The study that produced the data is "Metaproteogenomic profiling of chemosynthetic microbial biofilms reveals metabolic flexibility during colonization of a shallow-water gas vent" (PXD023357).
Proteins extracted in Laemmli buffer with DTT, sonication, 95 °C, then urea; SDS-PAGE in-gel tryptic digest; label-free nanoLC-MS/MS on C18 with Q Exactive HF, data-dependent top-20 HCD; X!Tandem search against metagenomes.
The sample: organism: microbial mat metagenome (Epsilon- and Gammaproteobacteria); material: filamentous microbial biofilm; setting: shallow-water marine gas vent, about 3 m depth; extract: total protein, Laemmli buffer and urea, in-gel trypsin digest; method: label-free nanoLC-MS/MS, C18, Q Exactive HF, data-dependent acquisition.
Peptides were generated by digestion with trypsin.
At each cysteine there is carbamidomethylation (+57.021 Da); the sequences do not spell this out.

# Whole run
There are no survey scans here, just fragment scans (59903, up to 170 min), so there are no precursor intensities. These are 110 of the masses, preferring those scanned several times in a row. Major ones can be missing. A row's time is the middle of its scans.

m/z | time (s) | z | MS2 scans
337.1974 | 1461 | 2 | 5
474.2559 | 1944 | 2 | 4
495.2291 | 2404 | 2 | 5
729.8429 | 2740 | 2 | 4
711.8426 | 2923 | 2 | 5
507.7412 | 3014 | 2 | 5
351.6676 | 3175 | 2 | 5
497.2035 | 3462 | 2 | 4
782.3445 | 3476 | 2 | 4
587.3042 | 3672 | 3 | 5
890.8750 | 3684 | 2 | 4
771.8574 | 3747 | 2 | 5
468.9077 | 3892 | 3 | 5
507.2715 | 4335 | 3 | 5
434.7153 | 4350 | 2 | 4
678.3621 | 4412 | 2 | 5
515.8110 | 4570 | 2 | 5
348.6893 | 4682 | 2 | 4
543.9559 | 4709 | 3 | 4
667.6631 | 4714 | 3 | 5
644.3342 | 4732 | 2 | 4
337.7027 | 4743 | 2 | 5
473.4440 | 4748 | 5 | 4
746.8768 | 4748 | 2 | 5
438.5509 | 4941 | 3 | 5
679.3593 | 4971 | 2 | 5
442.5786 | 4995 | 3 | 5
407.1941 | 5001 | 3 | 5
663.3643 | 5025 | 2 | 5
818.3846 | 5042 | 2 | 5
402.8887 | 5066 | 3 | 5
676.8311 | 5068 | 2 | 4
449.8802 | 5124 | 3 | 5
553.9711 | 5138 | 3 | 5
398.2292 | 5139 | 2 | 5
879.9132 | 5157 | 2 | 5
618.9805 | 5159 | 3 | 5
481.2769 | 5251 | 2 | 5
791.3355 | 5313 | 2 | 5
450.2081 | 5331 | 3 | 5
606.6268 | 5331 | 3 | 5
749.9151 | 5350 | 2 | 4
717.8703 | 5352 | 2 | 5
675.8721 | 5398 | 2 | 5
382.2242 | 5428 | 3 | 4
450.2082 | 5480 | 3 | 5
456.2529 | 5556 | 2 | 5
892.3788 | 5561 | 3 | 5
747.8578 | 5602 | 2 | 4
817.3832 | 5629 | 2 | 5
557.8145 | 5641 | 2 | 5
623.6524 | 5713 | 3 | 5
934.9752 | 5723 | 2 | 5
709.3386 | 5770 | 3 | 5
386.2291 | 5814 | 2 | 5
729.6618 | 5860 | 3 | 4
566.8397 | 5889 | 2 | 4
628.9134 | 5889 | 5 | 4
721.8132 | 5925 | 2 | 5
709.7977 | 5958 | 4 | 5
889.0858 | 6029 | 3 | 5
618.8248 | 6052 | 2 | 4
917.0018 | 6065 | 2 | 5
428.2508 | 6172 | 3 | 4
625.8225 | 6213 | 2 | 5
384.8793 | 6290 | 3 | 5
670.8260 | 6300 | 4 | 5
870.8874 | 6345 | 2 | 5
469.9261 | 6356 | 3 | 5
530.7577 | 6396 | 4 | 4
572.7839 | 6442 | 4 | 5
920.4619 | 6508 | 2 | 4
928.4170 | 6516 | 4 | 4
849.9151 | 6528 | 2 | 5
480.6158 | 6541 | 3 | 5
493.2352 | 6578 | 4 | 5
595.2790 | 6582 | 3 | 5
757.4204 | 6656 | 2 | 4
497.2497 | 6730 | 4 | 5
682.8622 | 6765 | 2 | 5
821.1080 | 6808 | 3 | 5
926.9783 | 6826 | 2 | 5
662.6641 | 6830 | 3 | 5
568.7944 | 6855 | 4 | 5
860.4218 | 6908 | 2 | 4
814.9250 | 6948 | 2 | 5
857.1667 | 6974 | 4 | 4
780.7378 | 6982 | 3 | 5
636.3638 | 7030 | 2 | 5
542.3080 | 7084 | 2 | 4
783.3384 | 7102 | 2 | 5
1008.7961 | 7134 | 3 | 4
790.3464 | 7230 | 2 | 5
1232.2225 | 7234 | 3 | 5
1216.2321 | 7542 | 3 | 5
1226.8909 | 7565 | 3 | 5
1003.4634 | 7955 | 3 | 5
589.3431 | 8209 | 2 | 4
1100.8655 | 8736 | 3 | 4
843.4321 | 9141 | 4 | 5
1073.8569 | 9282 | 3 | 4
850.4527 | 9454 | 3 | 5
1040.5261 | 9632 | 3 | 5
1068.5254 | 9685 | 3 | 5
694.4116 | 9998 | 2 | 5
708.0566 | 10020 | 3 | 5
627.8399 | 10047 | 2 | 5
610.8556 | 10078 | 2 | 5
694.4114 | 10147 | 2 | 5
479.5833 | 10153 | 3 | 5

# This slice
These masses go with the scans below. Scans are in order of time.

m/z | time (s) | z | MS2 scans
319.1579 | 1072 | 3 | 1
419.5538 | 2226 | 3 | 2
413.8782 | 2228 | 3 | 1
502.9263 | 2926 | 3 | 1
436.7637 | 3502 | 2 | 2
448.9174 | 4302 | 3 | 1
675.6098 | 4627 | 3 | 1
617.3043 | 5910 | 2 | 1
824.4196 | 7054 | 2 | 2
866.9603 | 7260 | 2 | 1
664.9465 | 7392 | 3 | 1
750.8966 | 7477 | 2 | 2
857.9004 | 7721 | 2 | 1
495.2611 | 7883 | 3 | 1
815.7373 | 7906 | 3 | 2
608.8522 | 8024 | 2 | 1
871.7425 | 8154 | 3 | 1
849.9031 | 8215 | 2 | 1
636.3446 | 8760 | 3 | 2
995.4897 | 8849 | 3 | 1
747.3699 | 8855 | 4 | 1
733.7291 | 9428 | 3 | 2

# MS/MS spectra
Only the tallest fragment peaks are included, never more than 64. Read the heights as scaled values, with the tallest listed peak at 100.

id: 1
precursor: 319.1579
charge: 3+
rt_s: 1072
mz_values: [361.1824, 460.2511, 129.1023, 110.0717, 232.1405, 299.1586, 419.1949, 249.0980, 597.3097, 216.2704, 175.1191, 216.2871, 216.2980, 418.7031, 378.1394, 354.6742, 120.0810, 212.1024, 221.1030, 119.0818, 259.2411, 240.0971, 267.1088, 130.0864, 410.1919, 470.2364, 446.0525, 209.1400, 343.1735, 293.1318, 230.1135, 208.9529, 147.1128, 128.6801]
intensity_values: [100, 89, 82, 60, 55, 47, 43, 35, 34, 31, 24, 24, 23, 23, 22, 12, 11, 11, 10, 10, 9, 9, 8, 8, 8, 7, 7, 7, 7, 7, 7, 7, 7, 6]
Peptide: TQEHVEGR
Certainty: high, 99%
Lower-ranked matches: none
Labelled peaks: 175.1191 = y1, 232.1405 = y2, 361.1824 = y3, 460.2511 = y4, 597.3097 = y5, 299.1586 = y5(2+), 230.1135 = b2, 343.1735 = y3-18, 354.6742 = y6-18(2+), 418.7031 = y7-18(2+), 419.1949 = y7-17(2+), 212.1024 = b2-18, 240.0971 = b4-17(2+), 249.0980 = internal EH-18, 267.1088 = internal EH, 110.0717 = immonium H

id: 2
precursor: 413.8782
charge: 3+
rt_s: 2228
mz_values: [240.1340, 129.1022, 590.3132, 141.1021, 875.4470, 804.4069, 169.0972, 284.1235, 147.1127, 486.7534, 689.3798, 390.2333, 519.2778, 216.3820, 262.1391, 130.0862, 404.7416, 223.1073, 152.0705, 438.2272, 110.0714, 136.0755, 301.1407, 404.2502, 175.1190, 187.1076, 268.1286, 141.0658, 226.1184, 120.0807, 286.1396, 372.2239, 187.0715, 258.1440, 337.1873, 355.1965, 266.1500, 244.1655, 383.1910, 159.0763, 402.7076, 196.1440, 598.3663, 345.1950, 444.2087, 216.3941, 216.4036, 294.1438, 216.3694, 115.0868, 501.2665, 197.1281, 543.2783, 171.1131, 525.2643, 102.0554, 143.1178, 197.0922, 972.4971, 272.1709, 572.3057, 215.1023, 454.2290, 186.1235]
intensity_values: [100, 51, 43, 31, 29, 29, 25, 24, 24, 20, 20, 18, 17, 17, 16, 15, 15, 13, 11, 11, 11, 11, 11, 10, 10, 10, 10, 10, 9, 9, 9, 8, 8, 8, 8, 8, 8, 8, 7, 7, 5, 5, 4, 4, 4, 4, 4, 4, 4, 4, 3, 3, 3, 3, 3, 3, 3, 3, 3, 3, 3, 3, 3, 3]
Peptide: AN(-nh3)VPADVAEKDK
Certainty: medium, 70%
Lower-ranked matches: something unlisted, very low, 30%
Labelled peaks: 147.1127 = y1, 262.1391 = y2, 390.2333 = y3, 519.2778 = y4, 590.3132 = y5, 689.3798 = y6, 345.1950 = y6(2+), 804.4069 = y7, 402.7076 = y7(2+), 875.4470 = y8, 438.2272 = y8(2+), 972.4971 = y9, 486.7534 = y9(2+), 268.1286 = b3, 129.1022 = y1-18, 130.0862 = y1-17, 372.2239 = y3-18, 187.1076 = y3-17(2+), 501.2665 = y4-18, 572.3057 = y5-18, 141.0658 = a2, 240.1340 = a3, 141.1021 = internal PA-28, 143.1178 = internal VA-28, 159.0763 = internal AD-28, 169.0972 = internal PA, 171.1131 = internal VA, 187.0715 = internal AD, 197.0922 = internal N(-nh3)V, 197.1281 = internal VP, 215.1023 = internal DV, 258.1440 = internal EK, 284.1235 = internal PAD, 286.1396 = internal ADV, 294.1438 = internal N(-nh3)VP, 383.1910 = internal VPAD, 444.2087 = internal AEKD, 454.2290 = internal PADVA, 102.0554 = immonium E

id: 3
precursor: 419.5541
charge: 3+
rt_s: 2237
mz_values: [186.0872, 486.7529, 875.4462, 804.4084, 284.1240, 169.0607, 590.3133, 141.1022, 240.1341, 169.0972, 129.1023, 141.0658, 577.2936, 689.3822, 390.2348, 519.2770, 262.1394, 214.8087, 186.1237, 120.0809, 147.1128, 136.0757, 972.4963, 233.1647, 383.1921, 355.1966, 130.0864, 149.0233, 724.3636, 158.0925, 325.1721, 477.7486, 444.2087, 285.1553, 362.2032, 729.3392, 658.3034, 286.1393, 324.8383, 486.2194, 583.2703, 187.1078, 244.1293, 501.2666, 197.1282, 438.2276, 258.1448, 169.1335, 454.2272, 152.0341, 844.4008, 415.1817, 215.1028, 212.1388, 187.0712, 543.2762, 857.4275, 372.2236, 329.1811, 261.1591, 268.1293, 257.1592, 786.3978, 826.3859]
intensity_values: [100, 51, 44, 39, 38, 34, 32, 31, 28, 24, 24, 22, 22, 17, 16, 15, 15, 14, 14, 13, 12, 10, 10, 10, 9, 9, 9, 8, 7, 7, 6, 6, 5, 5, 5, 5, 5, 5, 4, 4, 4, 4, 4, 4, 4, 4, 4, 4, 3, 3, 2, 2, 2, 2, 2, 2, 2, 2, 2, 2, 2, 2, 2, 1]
Peptide: ANVPADVAEKDK
Certainty: high, 99%
Lower-ranked matches: none
Labelled peaks: 147.1128 = y1, 262.1394 = y2, 390.2348 = y3, 519.2770 = y4, 590.3133 = y5, 689.3822 = y6, 804.4084 = y7, 875.4462 = y8, 438.2276 = y8(2+), 972.4963 = y9, 486.7529 = y9(2+), 324.8383 = y9(3+), 186.0872 = b2, 285.1553 = b3, 129.1023 = y1-18, 130.0864 = y1-17, 244.1293 = y2-18, 372.2236 = y3-18, 187.1078 = y3-17(2+), 501.2666 = y4-18, 786.3978 = y7-18, 857.4275 = y8-18, 477.7486 = y9-18(2+), 169.0607 = b2-17, 268.1293 = b3-17, 158.0925 = a2, 257.1592 = a3, 141.1022 = internal PA-28, 169.0972 = internal PA, 169.1335 = internal VP-28, 187.0712 = internal AD, 197.1282 = internal VP, 215.1028 = internal DV, 240.1341 = internal EK-18, 258.1448 = internal EK, 284.1240 = internal PAD, 286.1393 = internal ADV, 329.1811 = internal AEK, 383.1921 = internal VPAD, 415.1817 = internal DVAE, 444.2087 = internal AEKD, 454.2272 = internal PADVA, 583.2703 = internal PADVAE

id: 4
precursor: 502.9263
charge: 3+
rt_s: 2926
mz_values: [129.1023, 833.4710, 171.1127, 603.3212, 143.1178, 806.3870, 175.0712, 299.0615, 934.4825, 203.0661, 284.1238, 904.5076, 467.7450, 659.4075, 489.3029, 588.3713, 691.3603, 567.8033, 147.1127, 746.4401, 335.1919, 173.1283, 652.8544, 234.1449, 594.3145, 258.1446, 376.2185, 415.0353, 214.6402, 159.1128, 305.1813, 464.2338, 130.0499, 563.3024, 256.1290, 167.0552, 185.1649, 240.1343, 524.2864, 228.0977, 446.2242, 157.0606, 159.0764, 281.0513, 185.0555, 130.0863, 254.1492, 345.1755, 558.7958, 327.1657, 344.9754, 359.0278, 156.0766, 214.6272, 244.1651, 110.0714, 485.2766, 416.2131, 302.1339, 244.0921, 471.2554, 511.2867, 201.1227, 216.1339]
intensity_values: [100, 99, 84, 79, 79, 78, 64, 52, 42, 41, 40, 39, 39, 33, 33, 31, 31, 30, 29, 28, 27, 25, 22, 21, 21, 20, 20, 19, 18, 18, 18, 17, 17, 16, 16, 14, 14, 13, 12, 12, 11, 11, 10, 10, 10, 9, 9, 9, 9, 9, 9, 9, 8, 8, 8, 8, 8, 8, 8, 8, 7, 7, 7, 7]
Peptide: DSIGSLKDGAVETSK
Certainty: high, 98%
Lower-ranked matches: none
Labelled peaks: 147.1127 = y1, 234.1449 = y2, 335.1919 = y3, 464.2338 = y4, 563.3024 = y5, 691.3603 = y7, 806.3870 = y8, 934.4825 = y9, 467.7450 = y9(2+), 524.2864 = y10(2+), 567.8033 = y11(2+), 652.8544 = y13(2+), 203.0661 = b2, 129.1023 = y1-18, 130.0863 = y1-17, 216.1339 = y2-18, 446.2242 = y4-18, 558.7958 = y11-18(2+), 185.0555 = b2-18, 175.0712 = a2, 244.0921 = internal DGA
Likely also present: VASSAVLASAK, charge 2, m/z 502.29; its peaks: 171.1127 = b2, 258.1446 = b3, 305.1813 = y3, 345.1755 = b4, 376.2185 = y4, 416.2131 = b5, 489.3029 = y5, 588.3713 = y6, 659.4075 = y7, 746.4401 = y8, 833.4710 = y9, 904.5076 = y10

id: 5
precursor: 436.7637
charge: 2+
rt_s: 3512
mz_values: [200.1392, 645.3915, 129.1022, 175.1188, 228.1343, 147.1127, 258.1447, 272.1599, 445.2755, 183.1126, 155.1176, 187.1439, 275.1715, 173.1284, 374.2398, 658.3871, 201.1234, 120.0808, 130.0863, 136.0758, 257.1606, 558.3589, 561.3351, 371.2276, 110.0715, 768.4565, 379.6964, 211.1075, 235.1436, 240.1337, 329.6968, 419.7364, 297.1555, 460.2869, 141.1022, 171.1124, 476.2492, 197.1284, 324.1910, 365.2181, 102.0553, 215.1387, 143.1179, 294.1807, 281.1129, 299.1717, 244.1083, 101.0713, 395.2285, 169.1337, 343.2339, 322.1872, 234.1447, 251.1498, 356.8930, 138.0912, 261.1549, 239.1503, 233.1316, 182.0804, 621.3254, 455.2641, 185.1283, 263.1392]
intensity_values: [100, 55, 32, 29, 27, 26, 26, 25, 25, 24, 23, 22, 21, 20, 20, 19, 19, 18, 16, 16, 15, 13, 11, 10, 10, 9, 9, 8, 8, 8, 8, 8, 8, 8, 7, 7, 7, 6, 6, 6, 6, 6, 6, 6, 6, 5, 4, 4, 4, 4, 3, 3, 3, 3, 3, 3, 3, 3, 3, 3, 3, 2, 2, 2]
Peptide: KADLAVQK
Certainty: fairly high, 90%
Lower-ranked matches: none
Labelled peaks: 147.1127 = y1, 275.1715 = y2, 374.2398 = y3, 445.2755 = y4, 558.3589 = y5, 200.1392 = b2, 129.1022 = y1-18, 130.0863 = y1-17, 257.1606 = y2-18, 258.1447 = y2-17, 183.1126 = b2-17, 297.1555 = b3-18, 299.1717 = internal AVQ, 101.0713 = immonium Q

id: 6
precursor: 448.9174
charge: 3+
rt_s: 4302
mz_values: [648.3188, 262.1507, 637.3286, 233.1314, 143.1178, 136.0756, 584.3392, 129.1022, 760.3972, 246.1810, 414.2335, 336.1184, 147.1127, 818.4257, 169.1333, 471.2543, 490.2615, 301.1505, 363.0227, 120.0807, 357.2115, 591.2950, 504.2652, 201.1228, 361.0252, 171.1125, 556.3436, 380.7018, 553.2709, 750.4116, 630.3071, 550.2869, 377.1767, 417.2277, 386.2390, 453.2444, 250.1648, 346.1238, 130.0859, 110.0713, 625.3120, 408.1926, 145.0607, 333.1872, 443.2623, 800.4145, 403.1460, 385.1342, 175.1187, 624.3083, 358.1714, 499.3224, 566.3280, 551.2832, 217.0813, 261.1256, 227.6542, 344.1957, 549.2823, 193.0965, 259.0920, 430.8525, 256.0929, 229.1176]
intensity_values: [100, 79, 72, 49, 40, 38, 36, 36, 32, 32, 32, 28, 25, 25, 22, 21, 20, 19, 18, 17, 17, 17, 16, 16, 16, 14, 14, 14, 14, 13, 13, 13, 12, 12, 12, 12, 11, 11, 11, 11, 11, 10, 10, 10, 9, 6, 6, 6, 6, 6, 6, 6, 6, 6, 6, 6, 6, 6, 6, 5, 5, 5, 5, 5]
Peptide: GKDIIGLGSEEVK
Certainty: high, 99%
Lower-ranked matches: none
Labelled peaks: 147.1127 = y1, 246.1810 = y2, 504.2652 = y4, 591.2950 = y5, 648.3188 = y6, 818.4257 = y8, 301.1505 = b3, 414.2335 = b4, 584.3392 = b6, 550.2869 = b11(2+), 129.1022 = y1-18, 130.0859 = y1-17, 357.2115 = y3-18, 630.3071 = y6-18, 800.4145 = y8-18, 566.3280 = b6-18, 386.2390 = a4, 556.3436 = a6, 346.1238 = internal SEE, 403.1460 = internal GSEE
Likely also present: KCLFPAAGYGTR, charge 3, m/z 447.56; its peaks: 175.1187 = y1, 333.1872 = y3, 549.2823 = b4, 553.2709 = y5, 624.3083 = y6

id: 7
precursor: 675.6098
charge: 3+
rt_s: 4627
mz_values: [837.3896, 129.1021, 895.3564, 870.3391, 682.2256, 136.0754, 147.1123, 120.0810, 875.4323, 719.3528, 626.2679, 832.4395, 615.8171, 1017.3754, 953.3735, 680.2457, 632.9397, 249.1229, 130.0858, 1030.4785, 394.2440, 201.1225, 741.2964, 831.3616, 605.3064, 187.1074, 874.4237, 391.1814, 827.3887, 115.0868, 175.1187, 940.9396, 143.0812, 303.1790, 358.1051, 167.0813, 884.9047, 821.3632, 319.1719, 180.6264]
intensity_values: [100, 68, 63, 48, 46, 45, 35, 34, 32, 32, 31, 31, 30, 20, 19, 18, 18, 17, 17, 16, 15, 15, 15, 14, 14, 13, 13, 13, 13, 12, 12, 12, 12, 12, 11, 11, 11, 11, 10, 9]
Peptide: EREFAM(ox)DLM(ox)EDYCGAR
Certainty: fairly high, 90%
Lower-ranked matches: none
Labelled peaks: 175.1187 = y1, 303.1790 = y3, 626.2679 = y5, 741.2964 = y6, 870.3391 = y7, 1017.3754 = y8, 895.3564 = b7, 953.3735 = y8-64, 831.3616 = b7-64, 120.0810 = immonium F, 136.0754 = immonium Y

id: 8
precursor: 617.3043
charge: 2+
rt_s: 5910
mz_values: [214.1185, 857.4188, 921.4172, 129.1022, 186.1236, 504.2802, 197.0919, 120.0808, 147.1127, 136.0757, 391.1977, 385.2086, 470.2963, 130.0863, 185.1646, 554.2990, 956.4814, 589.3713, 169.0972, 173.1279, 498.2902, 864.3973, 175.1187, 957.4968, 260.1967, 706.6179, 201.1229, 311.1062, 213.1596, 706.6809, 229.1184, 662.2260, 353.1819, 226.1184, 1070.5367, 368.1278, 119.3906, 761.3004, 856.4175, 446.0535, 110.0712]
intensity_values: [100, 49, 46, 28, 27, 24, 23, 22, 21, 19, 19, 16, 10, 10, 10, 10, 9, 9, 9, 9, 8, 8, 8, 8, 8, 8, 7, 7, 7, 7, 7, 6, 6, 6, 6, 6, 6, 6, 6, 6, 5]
Peptide: VNVGYM(ox)YMLK
Certainty: low, 50%
Lower-ranked matches: VNVGYM(ox)YMIK, low, 50%
Mass alone cannot separate the I and L versions.
Labelled peaks under the best match: 147.1127 = y1, 260.1967 = y2, 554.2990 = y4, 864.3973 = y6, 921.4172 = y7, 214.1185 = b2, 129.1022 = y1-18, 130.0863 = y1-17, 857.4188 = y7-64, 1070.5367 = y9-64, 197.0919 = b2-17, 353.1819 = b4-17, 186.1236 = a2, 311.1062 = internal YM(ox), 368.1278 = internal GYM(ox), 136.0757 = immonium Y

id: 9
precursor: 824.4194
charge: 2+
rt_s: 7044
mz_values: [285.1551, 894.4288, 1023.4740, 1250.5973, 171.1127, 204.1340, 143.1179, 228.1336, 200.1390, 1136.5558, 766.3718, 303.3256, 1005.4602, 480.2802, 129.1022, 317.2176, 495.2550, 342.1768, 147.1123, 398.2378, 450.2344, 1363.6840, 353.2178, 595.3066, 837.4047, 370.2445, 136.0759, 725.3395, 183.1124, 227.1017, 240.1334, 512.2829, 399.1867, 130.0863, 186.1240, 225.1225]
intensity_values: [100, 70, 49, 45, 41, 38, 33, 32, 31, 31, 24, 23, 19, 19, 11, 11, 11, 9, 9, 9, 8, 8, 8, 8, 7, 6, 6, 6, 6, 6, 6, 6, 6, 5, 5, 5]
Peptide: GININLEGAGNDYIGK
Certainty: high, 99%
Lower-ranked matches: none
Labelled peaks: 147.1123 = y1, 204.1340 = y2, 317.2176 = y3, 480.2802 = y4, 595.3066 = y5, 766.3718 = y7, 837.4047 = y8, 894.4288 = y9, 1023.4740 = y10, 1136.5558 = y11, 1250.5973 = y12, 1363.6840 = y13, 171.1127 = b2, 285.1551 = b3, 398.2378 = b4, 512.2829 = b5, 129.1022 = y1-18, 130.0863 = y1-17, 186.1240 = y2-18, 1005.4602 = y10-18, 495.2550 = b5-17, 143.1179 = a2, 370.2445 = a4, 200.1390 = internal IN-28, 228.1336 = internal IN, 342.1768 = internal NIN, 136.0759 = immonium Y

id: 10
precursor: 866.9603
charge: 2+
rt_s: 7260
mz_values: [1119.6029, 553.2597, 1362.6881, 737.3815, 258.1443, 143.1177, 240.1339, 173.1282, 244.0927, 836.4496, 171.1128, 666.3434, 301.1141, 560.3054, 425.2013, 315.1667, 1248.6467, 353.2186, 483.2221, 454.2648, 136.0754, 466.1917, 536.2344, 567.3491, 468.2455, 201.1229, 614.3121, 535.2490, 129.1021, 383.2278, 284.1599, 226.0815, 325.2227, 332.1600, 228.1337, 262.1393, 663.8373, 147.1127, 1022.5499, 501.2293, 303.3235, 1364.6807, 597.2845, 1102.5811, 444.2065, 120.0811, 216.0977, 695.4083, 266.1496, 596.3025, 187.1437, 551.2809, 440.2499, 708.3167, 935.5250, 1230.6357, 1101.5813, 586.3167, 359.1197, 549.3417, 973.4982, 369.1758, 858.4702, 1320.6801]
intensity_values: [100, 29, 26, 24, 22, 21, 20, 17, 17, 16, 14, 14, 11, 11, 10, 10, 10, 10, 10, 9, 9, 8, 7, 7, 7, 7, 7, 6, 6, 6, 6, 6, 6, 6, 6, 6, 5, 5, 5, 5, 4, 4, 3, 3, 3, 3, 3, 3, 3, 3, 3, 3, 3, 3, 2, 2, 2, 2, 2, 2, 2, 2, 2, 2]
Peptide: GISINEPSVVAIQYDK
Certainty: high, 99%
Lower-ranked matches: none
Labelled peaks: 147.1127 = y1, 262.1393 = y2, 425.2013 = y3, 553.2597 = y4, 666.3434 = y5, 737.3815 = y6, 836.4496 = y7, 935.5250 = y8, 1022.5499 = y9, 1119.6029 = y10, 560.3054 = y10(2+), 1248.6467 = y11, 1362.6881 = y12, 171.1128 = b2, 258.1443 = b3, 614.3121 = b6, 129.1021 = y1-18, 535.2490 = y4-18, 536.2344 = y4-17, 1102.5811 = y10-17, 1230.6357 = y11-18, 240.1339 = b3-18, 353.2186 = b4-18, 468.2455 = b5-17, 596.3025 = b6-18, 597.2845 = b6-17, 143.1177 = a2, 586.3167 = a6, 173.1282 = internal IS-28, 201.1229 = internal IS, 216.0977 = internal NE-28, 226.0815 = internal NE-18, 228.1337 = internal IN, 244.0927 = internal NE, 266.1496 = internal PSV-18, 284.1599 = internal PSV, 315.1667 = internal SIN, 383.2278 = internal PSVV, 444.2065 = internal SINE, 454.2648 = internal PSVVA, 567.3491 = internal PSVVAI, 136.0754 = immonium Y

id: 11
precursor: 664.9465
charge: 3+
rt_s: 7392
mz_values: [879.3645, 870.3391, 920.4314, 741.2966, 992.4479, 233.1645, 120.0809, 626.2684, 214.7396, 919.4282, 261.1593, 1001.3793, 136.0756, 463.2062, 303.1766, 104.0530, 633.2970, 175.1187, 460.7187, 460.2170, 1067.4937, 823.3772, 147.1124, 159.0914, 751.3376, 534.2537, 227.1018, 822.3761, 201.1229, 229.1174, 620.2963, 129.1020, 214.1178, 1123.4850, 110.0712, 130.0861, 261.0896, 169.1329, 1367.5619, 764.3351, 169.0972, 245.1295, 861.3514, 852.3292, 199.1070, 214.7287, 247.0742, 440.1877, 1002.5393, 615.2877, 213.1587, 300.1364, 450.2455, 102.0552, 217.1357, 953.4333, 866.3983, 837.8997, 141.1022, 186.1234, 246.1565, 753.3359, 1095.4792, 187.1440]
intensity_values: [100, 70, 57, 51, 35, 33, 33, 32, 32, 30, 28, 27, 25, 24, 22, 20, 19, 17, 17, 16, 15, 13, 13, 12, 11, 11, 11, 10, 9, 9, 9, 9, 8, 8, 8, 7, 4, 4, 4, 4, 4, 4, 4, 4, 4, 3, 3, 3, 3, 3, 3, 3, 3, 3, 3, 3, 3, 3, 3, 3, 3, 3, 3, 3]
Against scan 7, this peptide measures about 31.99 Da lighter. Shared peaks include scan 7's y1, y3, y5, y6 and y7.
Peptide: EREFAMDLMEDYCGAR
Certainty: high, 99%
Lower-ranked matches: none
Labelled peaks: 175.1187 = y1, 246.1565 = y2, 303.1766 = y3, 463.2062 = y4, 626.2684 = y5, 741.2966 = y6, 870.3391 = y7, 1001.3793 = y8, 633.2970 = b5, 764.3351 = b6, 879.3645 = b7, 440.1877 = b7(2+), 992.4479 = b8, 1123.4850 = b9, 1367.5619 = b11, 852.3292 = y7-18, 615.2877 = b5-18, 861.3514 = b7-18, 102.0552 = a1, 201.1229 = internal DL-28, 217.1357 = internal LM-28, 229.1174 = internal DL, 245.1295 = internal LM, 247.0742 = internal MD, 261.0896 = internal ME, 104.0530 = immonium M, 120.0809 = immonium F, 136.0756 = immonium Y

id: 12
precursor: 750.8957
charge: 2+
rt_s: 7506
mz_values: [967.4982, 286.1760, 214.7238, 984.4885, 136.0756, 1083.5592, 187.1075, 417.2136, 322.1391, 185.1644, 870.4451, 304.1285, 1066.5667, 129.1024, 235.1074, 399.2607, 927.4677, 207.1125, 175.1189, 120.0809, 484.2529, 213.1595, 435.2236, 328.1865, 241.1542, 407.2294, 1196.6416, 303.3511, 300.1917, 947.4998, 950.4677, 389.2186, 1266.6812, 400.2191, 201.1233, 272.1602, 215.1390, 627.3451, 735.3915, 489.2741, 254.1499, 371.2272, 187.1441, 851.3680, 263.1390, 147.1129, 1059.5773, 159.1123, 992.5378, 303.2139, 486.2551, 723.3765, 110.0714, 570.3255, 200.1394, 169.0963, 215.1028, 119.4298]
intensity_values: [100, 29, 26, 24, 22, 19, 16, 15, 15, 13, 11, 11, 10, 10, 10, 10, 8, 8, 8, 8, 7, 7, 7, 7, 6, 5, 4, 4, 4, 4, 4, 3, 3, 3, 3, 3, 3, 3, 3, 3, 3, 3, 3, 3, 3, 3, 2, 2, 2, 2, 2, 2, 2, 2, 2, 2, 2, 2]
Peptide: YASLVPFFGSEKR
Certainty: high, 99%
Lower-ranked matches: none
Labelled peaks: 175.1189 = y1, 303.2139 = y2, 723.3765 = y6, 870.4451 = y7, 967.4982 = y8, 484.2529 = y8(2+), 1066.5667 = y9, 1266.6812 = y11, 235.1074 = b2, 322.1391 = b3, 435.2236 = b4, 950.4677 = y8-17, 304.1285 = b3-18, 417.2136 = b4-18, 207.1125 = a2, 407.2294 = a4, 185.1644 = internal LV-28, 201.1233 = internal SL, 213.1595 = internal LV, 254.1499 = internal ASL-18, 272.1602 = internal ASL, 300.1917 = internal SLV, 371.2272 = internal ASLV, 120.0809 = immonium F, 136.0756 = immonium Y

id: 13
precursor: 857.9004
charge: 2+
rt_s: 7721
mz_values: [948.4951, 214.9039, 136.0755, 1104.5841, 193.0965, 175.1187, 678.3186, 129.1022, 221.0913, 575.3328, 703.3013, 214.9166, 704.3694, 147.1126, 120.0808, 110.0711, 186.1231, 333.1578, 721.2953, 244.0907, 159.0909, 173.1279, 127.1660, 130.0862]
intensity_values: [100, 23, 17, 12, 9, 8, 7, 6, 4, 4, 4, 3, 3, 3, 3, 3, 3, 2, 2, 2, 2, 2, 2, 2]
Peptide: GYADGM(ox)GVPFEMGIVR
Certainty: fairly high, 90%
Lower-ranked matches: none
Labelled peaks: 175.1187 = y1, 575.3328 = y5, 704.3694 = y6, 948.4951 = y8, 1104.5841 = y10, 221.0913 = b2, 703.3013 = b8-64, 193.0965 = a2, 244.0907 = internal ADG, 120.0808 = immonium F, 136.0755 = immonium Y

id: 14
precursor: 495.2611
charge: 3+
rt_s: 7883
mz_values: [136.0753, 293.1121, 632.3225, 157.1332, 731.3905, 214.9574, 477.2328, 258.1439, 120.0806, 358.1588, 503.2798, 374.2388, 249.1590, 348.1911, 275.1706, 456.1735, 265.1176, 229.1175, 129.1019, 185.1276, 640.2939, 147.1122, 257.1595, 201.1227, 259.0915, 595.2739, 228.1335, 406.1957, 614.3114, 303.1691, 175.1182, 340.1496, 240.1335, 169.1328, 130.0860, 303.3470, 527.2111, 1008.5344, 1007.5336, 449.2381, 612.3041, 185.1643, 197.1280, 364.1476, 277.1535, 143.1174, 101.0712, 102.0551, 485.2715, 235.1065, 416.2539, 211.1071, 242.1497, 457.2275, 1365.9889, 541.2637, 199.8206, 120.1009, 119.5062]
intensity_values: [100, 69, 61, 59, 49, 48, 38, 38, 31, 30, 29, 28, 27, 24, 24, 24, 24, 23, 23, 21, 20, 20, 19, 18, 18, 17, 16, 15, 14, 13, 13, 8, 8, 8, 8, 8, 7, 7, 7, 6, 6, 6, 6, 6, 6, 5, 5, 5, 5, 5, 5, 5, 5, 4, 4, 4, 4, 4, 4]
Peptide: ALYEYIVEEVQK
Certainty: high, 99%
Lower-ranked matches: none
Labelled peaks: 147.1122 = y1, 275.1706 = y2, 374.2388 = y3, 503.2798 = y4, 632.3225 = y5, 731.3905 = y6, 1007.5336 = y8, 185.1276 = b2, 348.1911 = b3, 477.2328 = b4, 640.2939 = b5, 129.1019 = y1-18, 130.0860 = y1-17, 257.1595 = y2-18, 258.1439 = y2-17, 485.2715 = y4-18, 614.3114 = y5-18, 157.1332 = a2, 449.2381 = a4, 612.3041 = a5, 201.1227 = internal VE-28, 211.1071 = internal VE-18, 228.1335 = internal VQ, 229.1175 = internal VE, 249.1590 = internal LY-28, 259.0915 = internal EE, 265.1176 = internal YE-28, 277.1535 = internal LY, 293.1121 = internal YE, 340.1496 = internal VEE-18, 358.1588 = internal VEE, 406.1957 = internal LYE, 456.1735 = internal YEY, 457.2275 = internal VEEV, 101.0712 = immonium Q, 102.0551 = immonium E, 136.0753 = immonium Y, 1008.5344 = y8 13C

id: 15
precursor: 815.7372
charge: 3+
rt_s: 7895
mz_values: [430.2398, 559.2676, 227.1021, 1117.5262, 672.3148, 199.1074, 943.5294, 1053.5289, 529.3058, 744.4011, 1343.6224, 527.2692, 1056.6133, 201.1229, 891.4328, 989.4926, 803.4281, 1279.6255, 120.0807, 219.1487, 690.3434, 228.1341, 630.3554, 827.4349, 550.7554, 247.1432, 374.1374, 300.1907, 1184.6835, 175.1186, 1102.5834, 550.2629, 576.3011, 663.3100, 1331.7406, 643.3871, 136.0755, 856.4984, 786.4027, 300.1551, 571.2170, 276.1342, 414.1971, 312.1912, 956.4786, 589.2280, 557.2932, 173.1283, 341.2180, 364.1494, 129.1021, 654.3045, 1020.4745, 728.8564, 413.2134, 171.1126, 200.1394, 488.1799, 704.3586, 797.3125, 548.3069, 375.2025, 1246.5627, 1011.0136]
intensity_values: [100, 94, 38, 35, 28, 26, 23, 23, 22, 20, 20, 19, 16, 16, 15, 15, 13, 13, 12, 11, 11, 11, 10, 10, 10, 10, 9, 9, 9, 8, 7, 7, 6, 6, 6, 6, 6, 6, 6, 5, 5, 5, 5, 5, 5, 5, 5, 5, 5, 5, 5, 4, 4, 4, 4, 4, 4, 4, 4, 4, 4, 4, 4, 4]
Peptide: unassigned
Several fragments fit a peptide of similar m/z: TVVFQLSNVNAAVIR, charge 2, m/z 815.97; its peaks: 175.1186 = y1, 201.1229 = b2, 300.1907 = b3, 643.3871 = y6, 856.4984 = y8, 943.5294 = y9, 1056.6133 = y10, 1102.5834 = b10, 1331.7406 = y12

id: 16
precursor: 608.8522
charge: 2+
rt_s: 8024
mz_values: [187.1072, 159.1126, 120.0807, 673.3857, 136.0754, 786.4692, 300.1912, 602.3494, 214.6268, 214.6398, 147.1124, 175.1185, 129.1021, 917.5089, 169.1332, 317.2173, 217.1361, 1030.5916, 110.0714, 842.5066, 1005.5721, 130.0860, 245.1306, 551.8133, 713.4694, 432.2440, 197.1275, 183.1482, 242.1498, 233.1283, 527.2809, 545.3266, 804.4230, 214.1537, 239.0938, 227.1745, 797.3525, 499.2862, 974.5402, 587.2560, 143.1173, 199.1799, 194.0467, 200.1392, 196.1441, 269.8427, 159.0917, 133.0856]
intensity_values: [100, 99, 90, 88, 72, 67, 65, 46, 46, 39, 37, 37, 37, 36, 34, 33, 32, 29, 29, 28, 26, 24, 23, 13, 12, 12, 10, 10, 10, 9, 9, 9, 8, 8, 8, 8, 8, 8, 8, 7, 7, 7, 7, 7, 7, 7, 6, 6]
Peptide: SVLMLAGLDGIK
Certainty: high, 99%
Lower-ranked matches: none
Labelled peaks: 147.1124 = y1, 317.2173 = y3, 432.2440 = y4, 545.3266 = y5, 602.3494 = y6, 673.3857 = y7, 786.4692 = y8, 917.5089 = y9, 1030.5916 = y10, 187.1072 = b2, 300.1912 = b3, 129.1021 = y1-18, 130.0860 = y1-17, 159.1126 = a2, 217.1361 = internal LM-28, 242.1498 = internal LAG, 245.1306 = internal LM

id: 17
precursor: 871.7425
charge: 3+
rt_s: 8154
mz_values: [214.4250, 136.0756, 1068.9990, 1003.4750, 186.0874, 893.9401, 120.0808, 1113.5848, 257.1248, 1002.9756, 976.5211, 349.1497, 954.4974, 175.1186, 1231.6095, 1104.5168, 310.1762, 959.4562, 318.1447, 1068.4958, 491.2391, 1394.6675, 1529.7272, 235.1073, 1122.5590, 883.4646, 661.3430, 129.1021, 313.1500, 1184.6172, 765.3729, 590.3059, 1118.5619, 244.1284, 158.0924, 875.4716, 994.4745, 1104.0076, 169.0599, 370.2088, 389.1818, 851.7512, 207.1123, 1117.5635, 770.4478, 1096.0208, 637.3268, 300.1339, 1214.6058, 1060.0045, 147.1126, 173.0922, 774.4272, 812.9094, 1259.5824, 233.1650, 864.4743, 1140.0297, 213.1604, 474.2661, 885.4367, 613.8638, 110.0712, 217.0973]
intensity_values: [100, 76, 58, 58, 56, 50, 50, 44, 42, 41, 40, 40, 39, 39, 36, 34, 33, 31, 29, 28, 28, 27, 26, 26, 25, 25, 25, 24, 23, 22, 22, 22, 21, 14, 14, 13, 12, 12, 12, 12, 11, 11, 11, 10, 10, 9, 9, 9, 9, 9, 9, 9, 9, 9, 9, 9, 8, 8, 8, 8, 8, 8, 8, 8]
Peptide: FSTAAMSMGSISEEAHTTLAVAMNR
Certainty: high, 99%
Lower-ranked matches: none
Labelled peaks: 175.1186 = y1, 491.2391 = y4, 590.3059 = y5, 661.3430 = y6, 774.4272 = y7, 875.4716 = y8, 976.5211 = y9, 1113.5848 = y10, 1184.6172 = y11, 1529.7272 = y14, 765.3729 = y14(2+), 893.9401 = y17(2+), 959.4562 = y18(2+), 1002.9756 = y19(2+), 1068.4958 = y20(2+), 1104.0076 = y21(2+), 235.1073 = b2, 158.0924 = y1-17, 812.9094 = y15-18(2+), 217.0973 = b2-18, 318.1447 = b3-18, 389.1818 = b4-18, 207.1123 = a2, 173.0922 = internal TA, 244.1284 = internal TAA, 110.0712 = immonium H, 120.0808 = immonium F, 1003.4750 = y19(2+) 13C, 1068.9990 = y20(2+) 13C

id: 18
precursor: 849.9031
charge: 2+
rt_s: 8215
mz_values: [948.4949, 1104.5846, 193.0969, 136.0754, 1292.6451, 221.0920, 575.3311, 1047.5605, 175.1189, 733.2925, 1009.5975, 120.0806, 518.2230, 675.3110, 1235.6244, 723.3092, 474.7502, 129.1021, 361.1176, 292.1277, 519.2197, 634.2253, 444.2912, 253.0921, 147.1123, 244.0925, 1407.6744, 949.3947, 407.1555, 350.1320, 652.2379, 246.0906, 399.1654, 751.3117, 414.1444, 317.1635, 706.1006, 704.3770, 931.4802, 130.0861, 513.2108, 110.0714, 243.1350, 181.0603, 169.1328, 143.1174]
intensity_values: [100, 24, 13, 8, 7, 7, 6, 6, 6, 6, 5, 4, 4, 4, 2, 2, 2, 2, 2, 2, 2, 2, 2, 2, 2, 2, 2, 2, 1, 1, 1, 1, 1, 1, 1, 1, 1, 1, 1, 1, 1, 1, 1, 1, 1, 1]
Compared with scan 13, this peptide measures about 15.99 Da lighter. The peaks in common include scan 13's b2, y1, y5, y6, y8 and y10.
Peptide: GYADGMGVPFEMGIVR
Certainty: high, 99%
Lower-ranked matches: none
Labelled peaks: 175.1189 = y1, 444.2912 = y4, 575.3311 = y5, 704.3770 = y6, 948.4949 = y8, 474.7502 = y8(2+), 1047.5605 = y9, 1104.5846 = y10, 1235.6244 = y11, 1292.6451 = y12, 1407.6744 = y13, 221.0920 = b2, 292.1277 = b3, 407.1555 = b4, 652.2379 = b7, 751.3117 = b8, 634.2253 = b7-18, 733.2925 = b8-18, 193.0969 = a2, 723.3092 = a8, 244.0925 = internal ADG, 246.0906 = internal GMG, 350.1320 = internal YAD, 361.1176 = internal DGMG, 675.3110 = internal PFEMGI, 120.0806 = immonium F, 136.0754 = immonium Y

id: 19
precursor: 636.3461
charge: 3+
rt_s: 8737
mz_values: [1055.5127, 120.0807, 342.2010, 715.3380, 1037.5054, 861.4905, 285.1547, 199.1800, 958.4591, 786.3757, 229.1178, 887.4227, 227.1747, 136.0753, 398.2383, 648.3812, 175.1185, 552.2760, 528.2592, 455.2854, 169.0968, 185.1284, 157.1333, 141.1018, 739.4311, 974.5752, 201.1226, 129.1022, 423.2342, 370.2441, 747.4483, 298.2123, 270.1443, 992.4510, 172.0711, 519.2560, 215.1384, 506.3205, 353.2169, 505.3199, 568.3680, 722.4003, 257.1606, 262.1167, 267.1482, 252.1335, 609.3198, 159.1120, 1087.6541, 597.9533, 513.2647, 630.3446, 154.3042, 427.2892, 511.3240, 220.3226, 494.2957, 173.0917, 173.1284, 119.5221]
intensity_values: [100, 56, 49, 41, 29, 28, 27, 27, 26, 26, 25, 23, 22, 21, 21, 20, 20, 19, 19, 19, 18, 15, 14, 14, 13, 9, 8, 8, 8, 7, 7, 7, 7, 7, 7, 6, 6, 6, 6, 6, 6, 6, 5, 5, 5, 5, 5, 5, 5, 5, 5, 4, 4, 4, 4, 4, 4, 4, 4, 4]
Peptide: IDILIGNIPATAYETFR
Certainty: high, 99%
Lower-ranked matches: none
Labelled peaks: 175.1185 = y1, 423.2342 = y3, 552.2760 = y4, 715.3380 = y5, 786.3757 = y6, 887.4227 = y7, 958.4591 = y8, 1055.5127 = y9, 528.2592 = y9(2+), 229.1178 = b2, 342.2010 = b3, 455.2854 = b4, 568.3680 = b5, 739.4311 = b7, 1037.5054 = y9-18, 519.2560 = y9-18(2+), 722.4003 = b7-17, 201.1226 = a2, 427.2892 = a4, 630.3446 = precursor-18(3+), 141.1018 = internal PA-28, 169.0968 = internal PA, 172.0711 = internal GN, 173.0917 = internal AT, 199.1800 = internal IL-28, 227.1747 = internal IL, 252.1335 = internal PAT-18, 270.1443 = internal PAT, 285.1547 = internal IGN, 398.2383 = internal LIGN, 120.0807 = immonium F, 136.0753 = immonium Y

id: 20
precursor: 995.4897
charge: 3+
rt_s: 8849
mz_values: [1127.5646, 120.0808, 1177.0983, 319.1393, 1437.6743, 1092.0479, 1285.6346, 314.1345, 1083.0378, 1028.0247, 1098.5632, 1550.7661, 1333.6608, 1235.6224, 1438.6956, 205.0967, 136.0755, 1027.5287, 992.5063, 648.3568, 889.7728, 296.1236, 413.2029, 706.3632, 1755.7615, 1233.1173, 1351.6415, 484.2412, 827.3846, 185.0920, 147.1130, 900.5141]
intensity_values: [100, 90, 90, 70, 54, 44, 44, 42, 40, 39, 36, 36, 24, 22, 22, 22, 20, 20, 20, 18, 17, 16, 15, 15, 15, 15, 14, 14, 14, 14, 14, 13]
Peptide: FGNPSEVAEATAFLLSDHSSYITGETLK
Certainty: fairly high, 90%
Lower-ranked matches: none
Labelled peaks: 147.1130 = y1, 648.3568 = y6, 1098.5632 = y10, 1235.6224 = y11, 1437.6743 = y13, 1550.7661 = y14, 1027.5287 = y19(2+), 1092.0479 = y20(2+), 1127.5646 = y21(2+), 1177.0983 = y22(2+), 1333.6608 = y25(2+), 205.0967 = b2, 319.1393 = b3, 1083.0378 = y20-18(2+), 185.0920 = internal PS, 296.1236 = internal PSE-18, 314.1345 = internal PSE, 413.2029 = internal PSEV, 484.2412 = internal PSEVA, 120.0808 = immonium F, 136.0755 = immonium Y, 1028.0247 = y19(2+) 13C

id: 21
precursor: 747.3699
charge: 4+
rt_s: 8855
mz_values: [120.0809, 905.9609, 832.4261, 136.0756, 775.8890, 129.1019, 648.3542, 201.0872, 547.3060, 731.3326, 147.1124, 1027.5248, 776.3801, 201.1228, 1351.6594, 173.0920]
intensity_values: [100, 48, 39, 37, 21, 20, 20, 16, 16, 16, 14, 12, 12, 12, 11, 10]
Peptide: FGNPSEVAEATAFLLSDHSSYITGETLK picked at isotope +2
Certainty: fairly high, 90%
Lower-ranked matches: none
Labelled peaks: 147.1124 = y1, 547.3060 = y5, 648.3542 = y6, 775.8890 = y14(2+), 832.4261 = y15(2+), 905.9609 = y16(2+), 1027.5248 = y19(2+), 731.3326 = b7, 129.1019 = y1-18, 173.0920 = internal AT, 201.0872 = internal AE, 201.1228 = internal LS, 120.0809 = immonium F, 136.0756 = immonium Y

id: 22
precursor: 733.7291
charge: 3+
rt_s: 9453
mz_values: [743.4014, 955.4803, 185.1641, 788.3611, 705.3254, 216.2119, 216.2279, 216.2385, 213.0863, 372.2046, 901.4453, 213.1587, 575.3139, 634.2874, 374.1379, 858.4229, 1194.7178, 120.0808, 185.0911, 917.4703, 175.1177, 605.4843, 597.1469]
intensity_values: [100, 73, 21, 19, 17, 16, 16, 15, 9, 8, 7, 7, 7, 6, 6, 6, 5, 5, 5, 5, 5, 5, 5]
Peptide: IVPMEFLSTLLPDPATLGER
Certainty: fairly high, 90%
Lower-ranked matches: none
Labelled peaks: 175.1177 = y1, 575.3139 = y5, 743.4014 = y7, 372.2046 = y7(2+), 858.4229 = y8, 955.4803 = y9, 213.1587 = b2, 917.4703 = b8, 185.1641 = a2, 185.0911 = internal PD-28, 213.0863 = internal PD, 705.3254 = internal PMEFLS, 120.0808 = immonium F

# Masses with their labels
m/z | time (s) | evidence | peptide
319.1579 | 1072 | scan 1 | TQEHVEGR
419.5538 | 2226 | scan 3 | ANVPADVAEKDK
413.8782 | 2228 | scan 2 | AN(-nh3)VPADVAEKDK (uncertain)
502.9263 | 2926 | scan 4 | DSIGSLKDGAVETSK
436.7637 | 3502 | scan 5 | KADLAVQK
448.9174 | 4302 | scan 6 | GKDIIGLGSEEVK
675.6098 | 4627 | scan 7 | EREFAM(ox)DLM(ox)EDYCGAR
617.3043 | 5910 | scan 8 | VNVGYM(ox)YMLK (I or L uncertain)
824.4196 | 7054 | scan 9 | GININLEGAGNDYIGK
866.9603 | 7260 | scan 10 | GISINEPSVVAIQYDK
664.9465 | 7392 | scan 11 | EREFAMDLMEDYCGAR
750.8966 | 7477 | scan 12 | YASLVPFFGSEKR
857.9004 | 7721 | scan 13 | GYADGM(ox)GVPFEMGIVR
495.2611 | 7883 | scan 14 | ALYEYIVEEVQK
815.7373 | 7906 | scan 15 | unknown
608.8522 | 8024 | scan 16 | SVLMLAGLDGIK
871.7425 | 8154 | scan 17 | FSTAAMSMGSISEEAHTTLAVAMNR
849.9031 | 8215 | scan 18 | GYADGMGVPFEMGIVR
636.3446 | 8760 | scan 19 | IDILIGNIPATAYETFR
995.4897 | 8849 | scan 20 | FGNPSEVAEATAFLLSDHSSYITGETLK
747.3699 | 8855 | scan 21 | FGNPSEVAEATAFLLSDHSSYITGETLK picked at isotope +2
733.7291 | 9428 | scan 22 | IVPMEFLSTLLPDPATLGER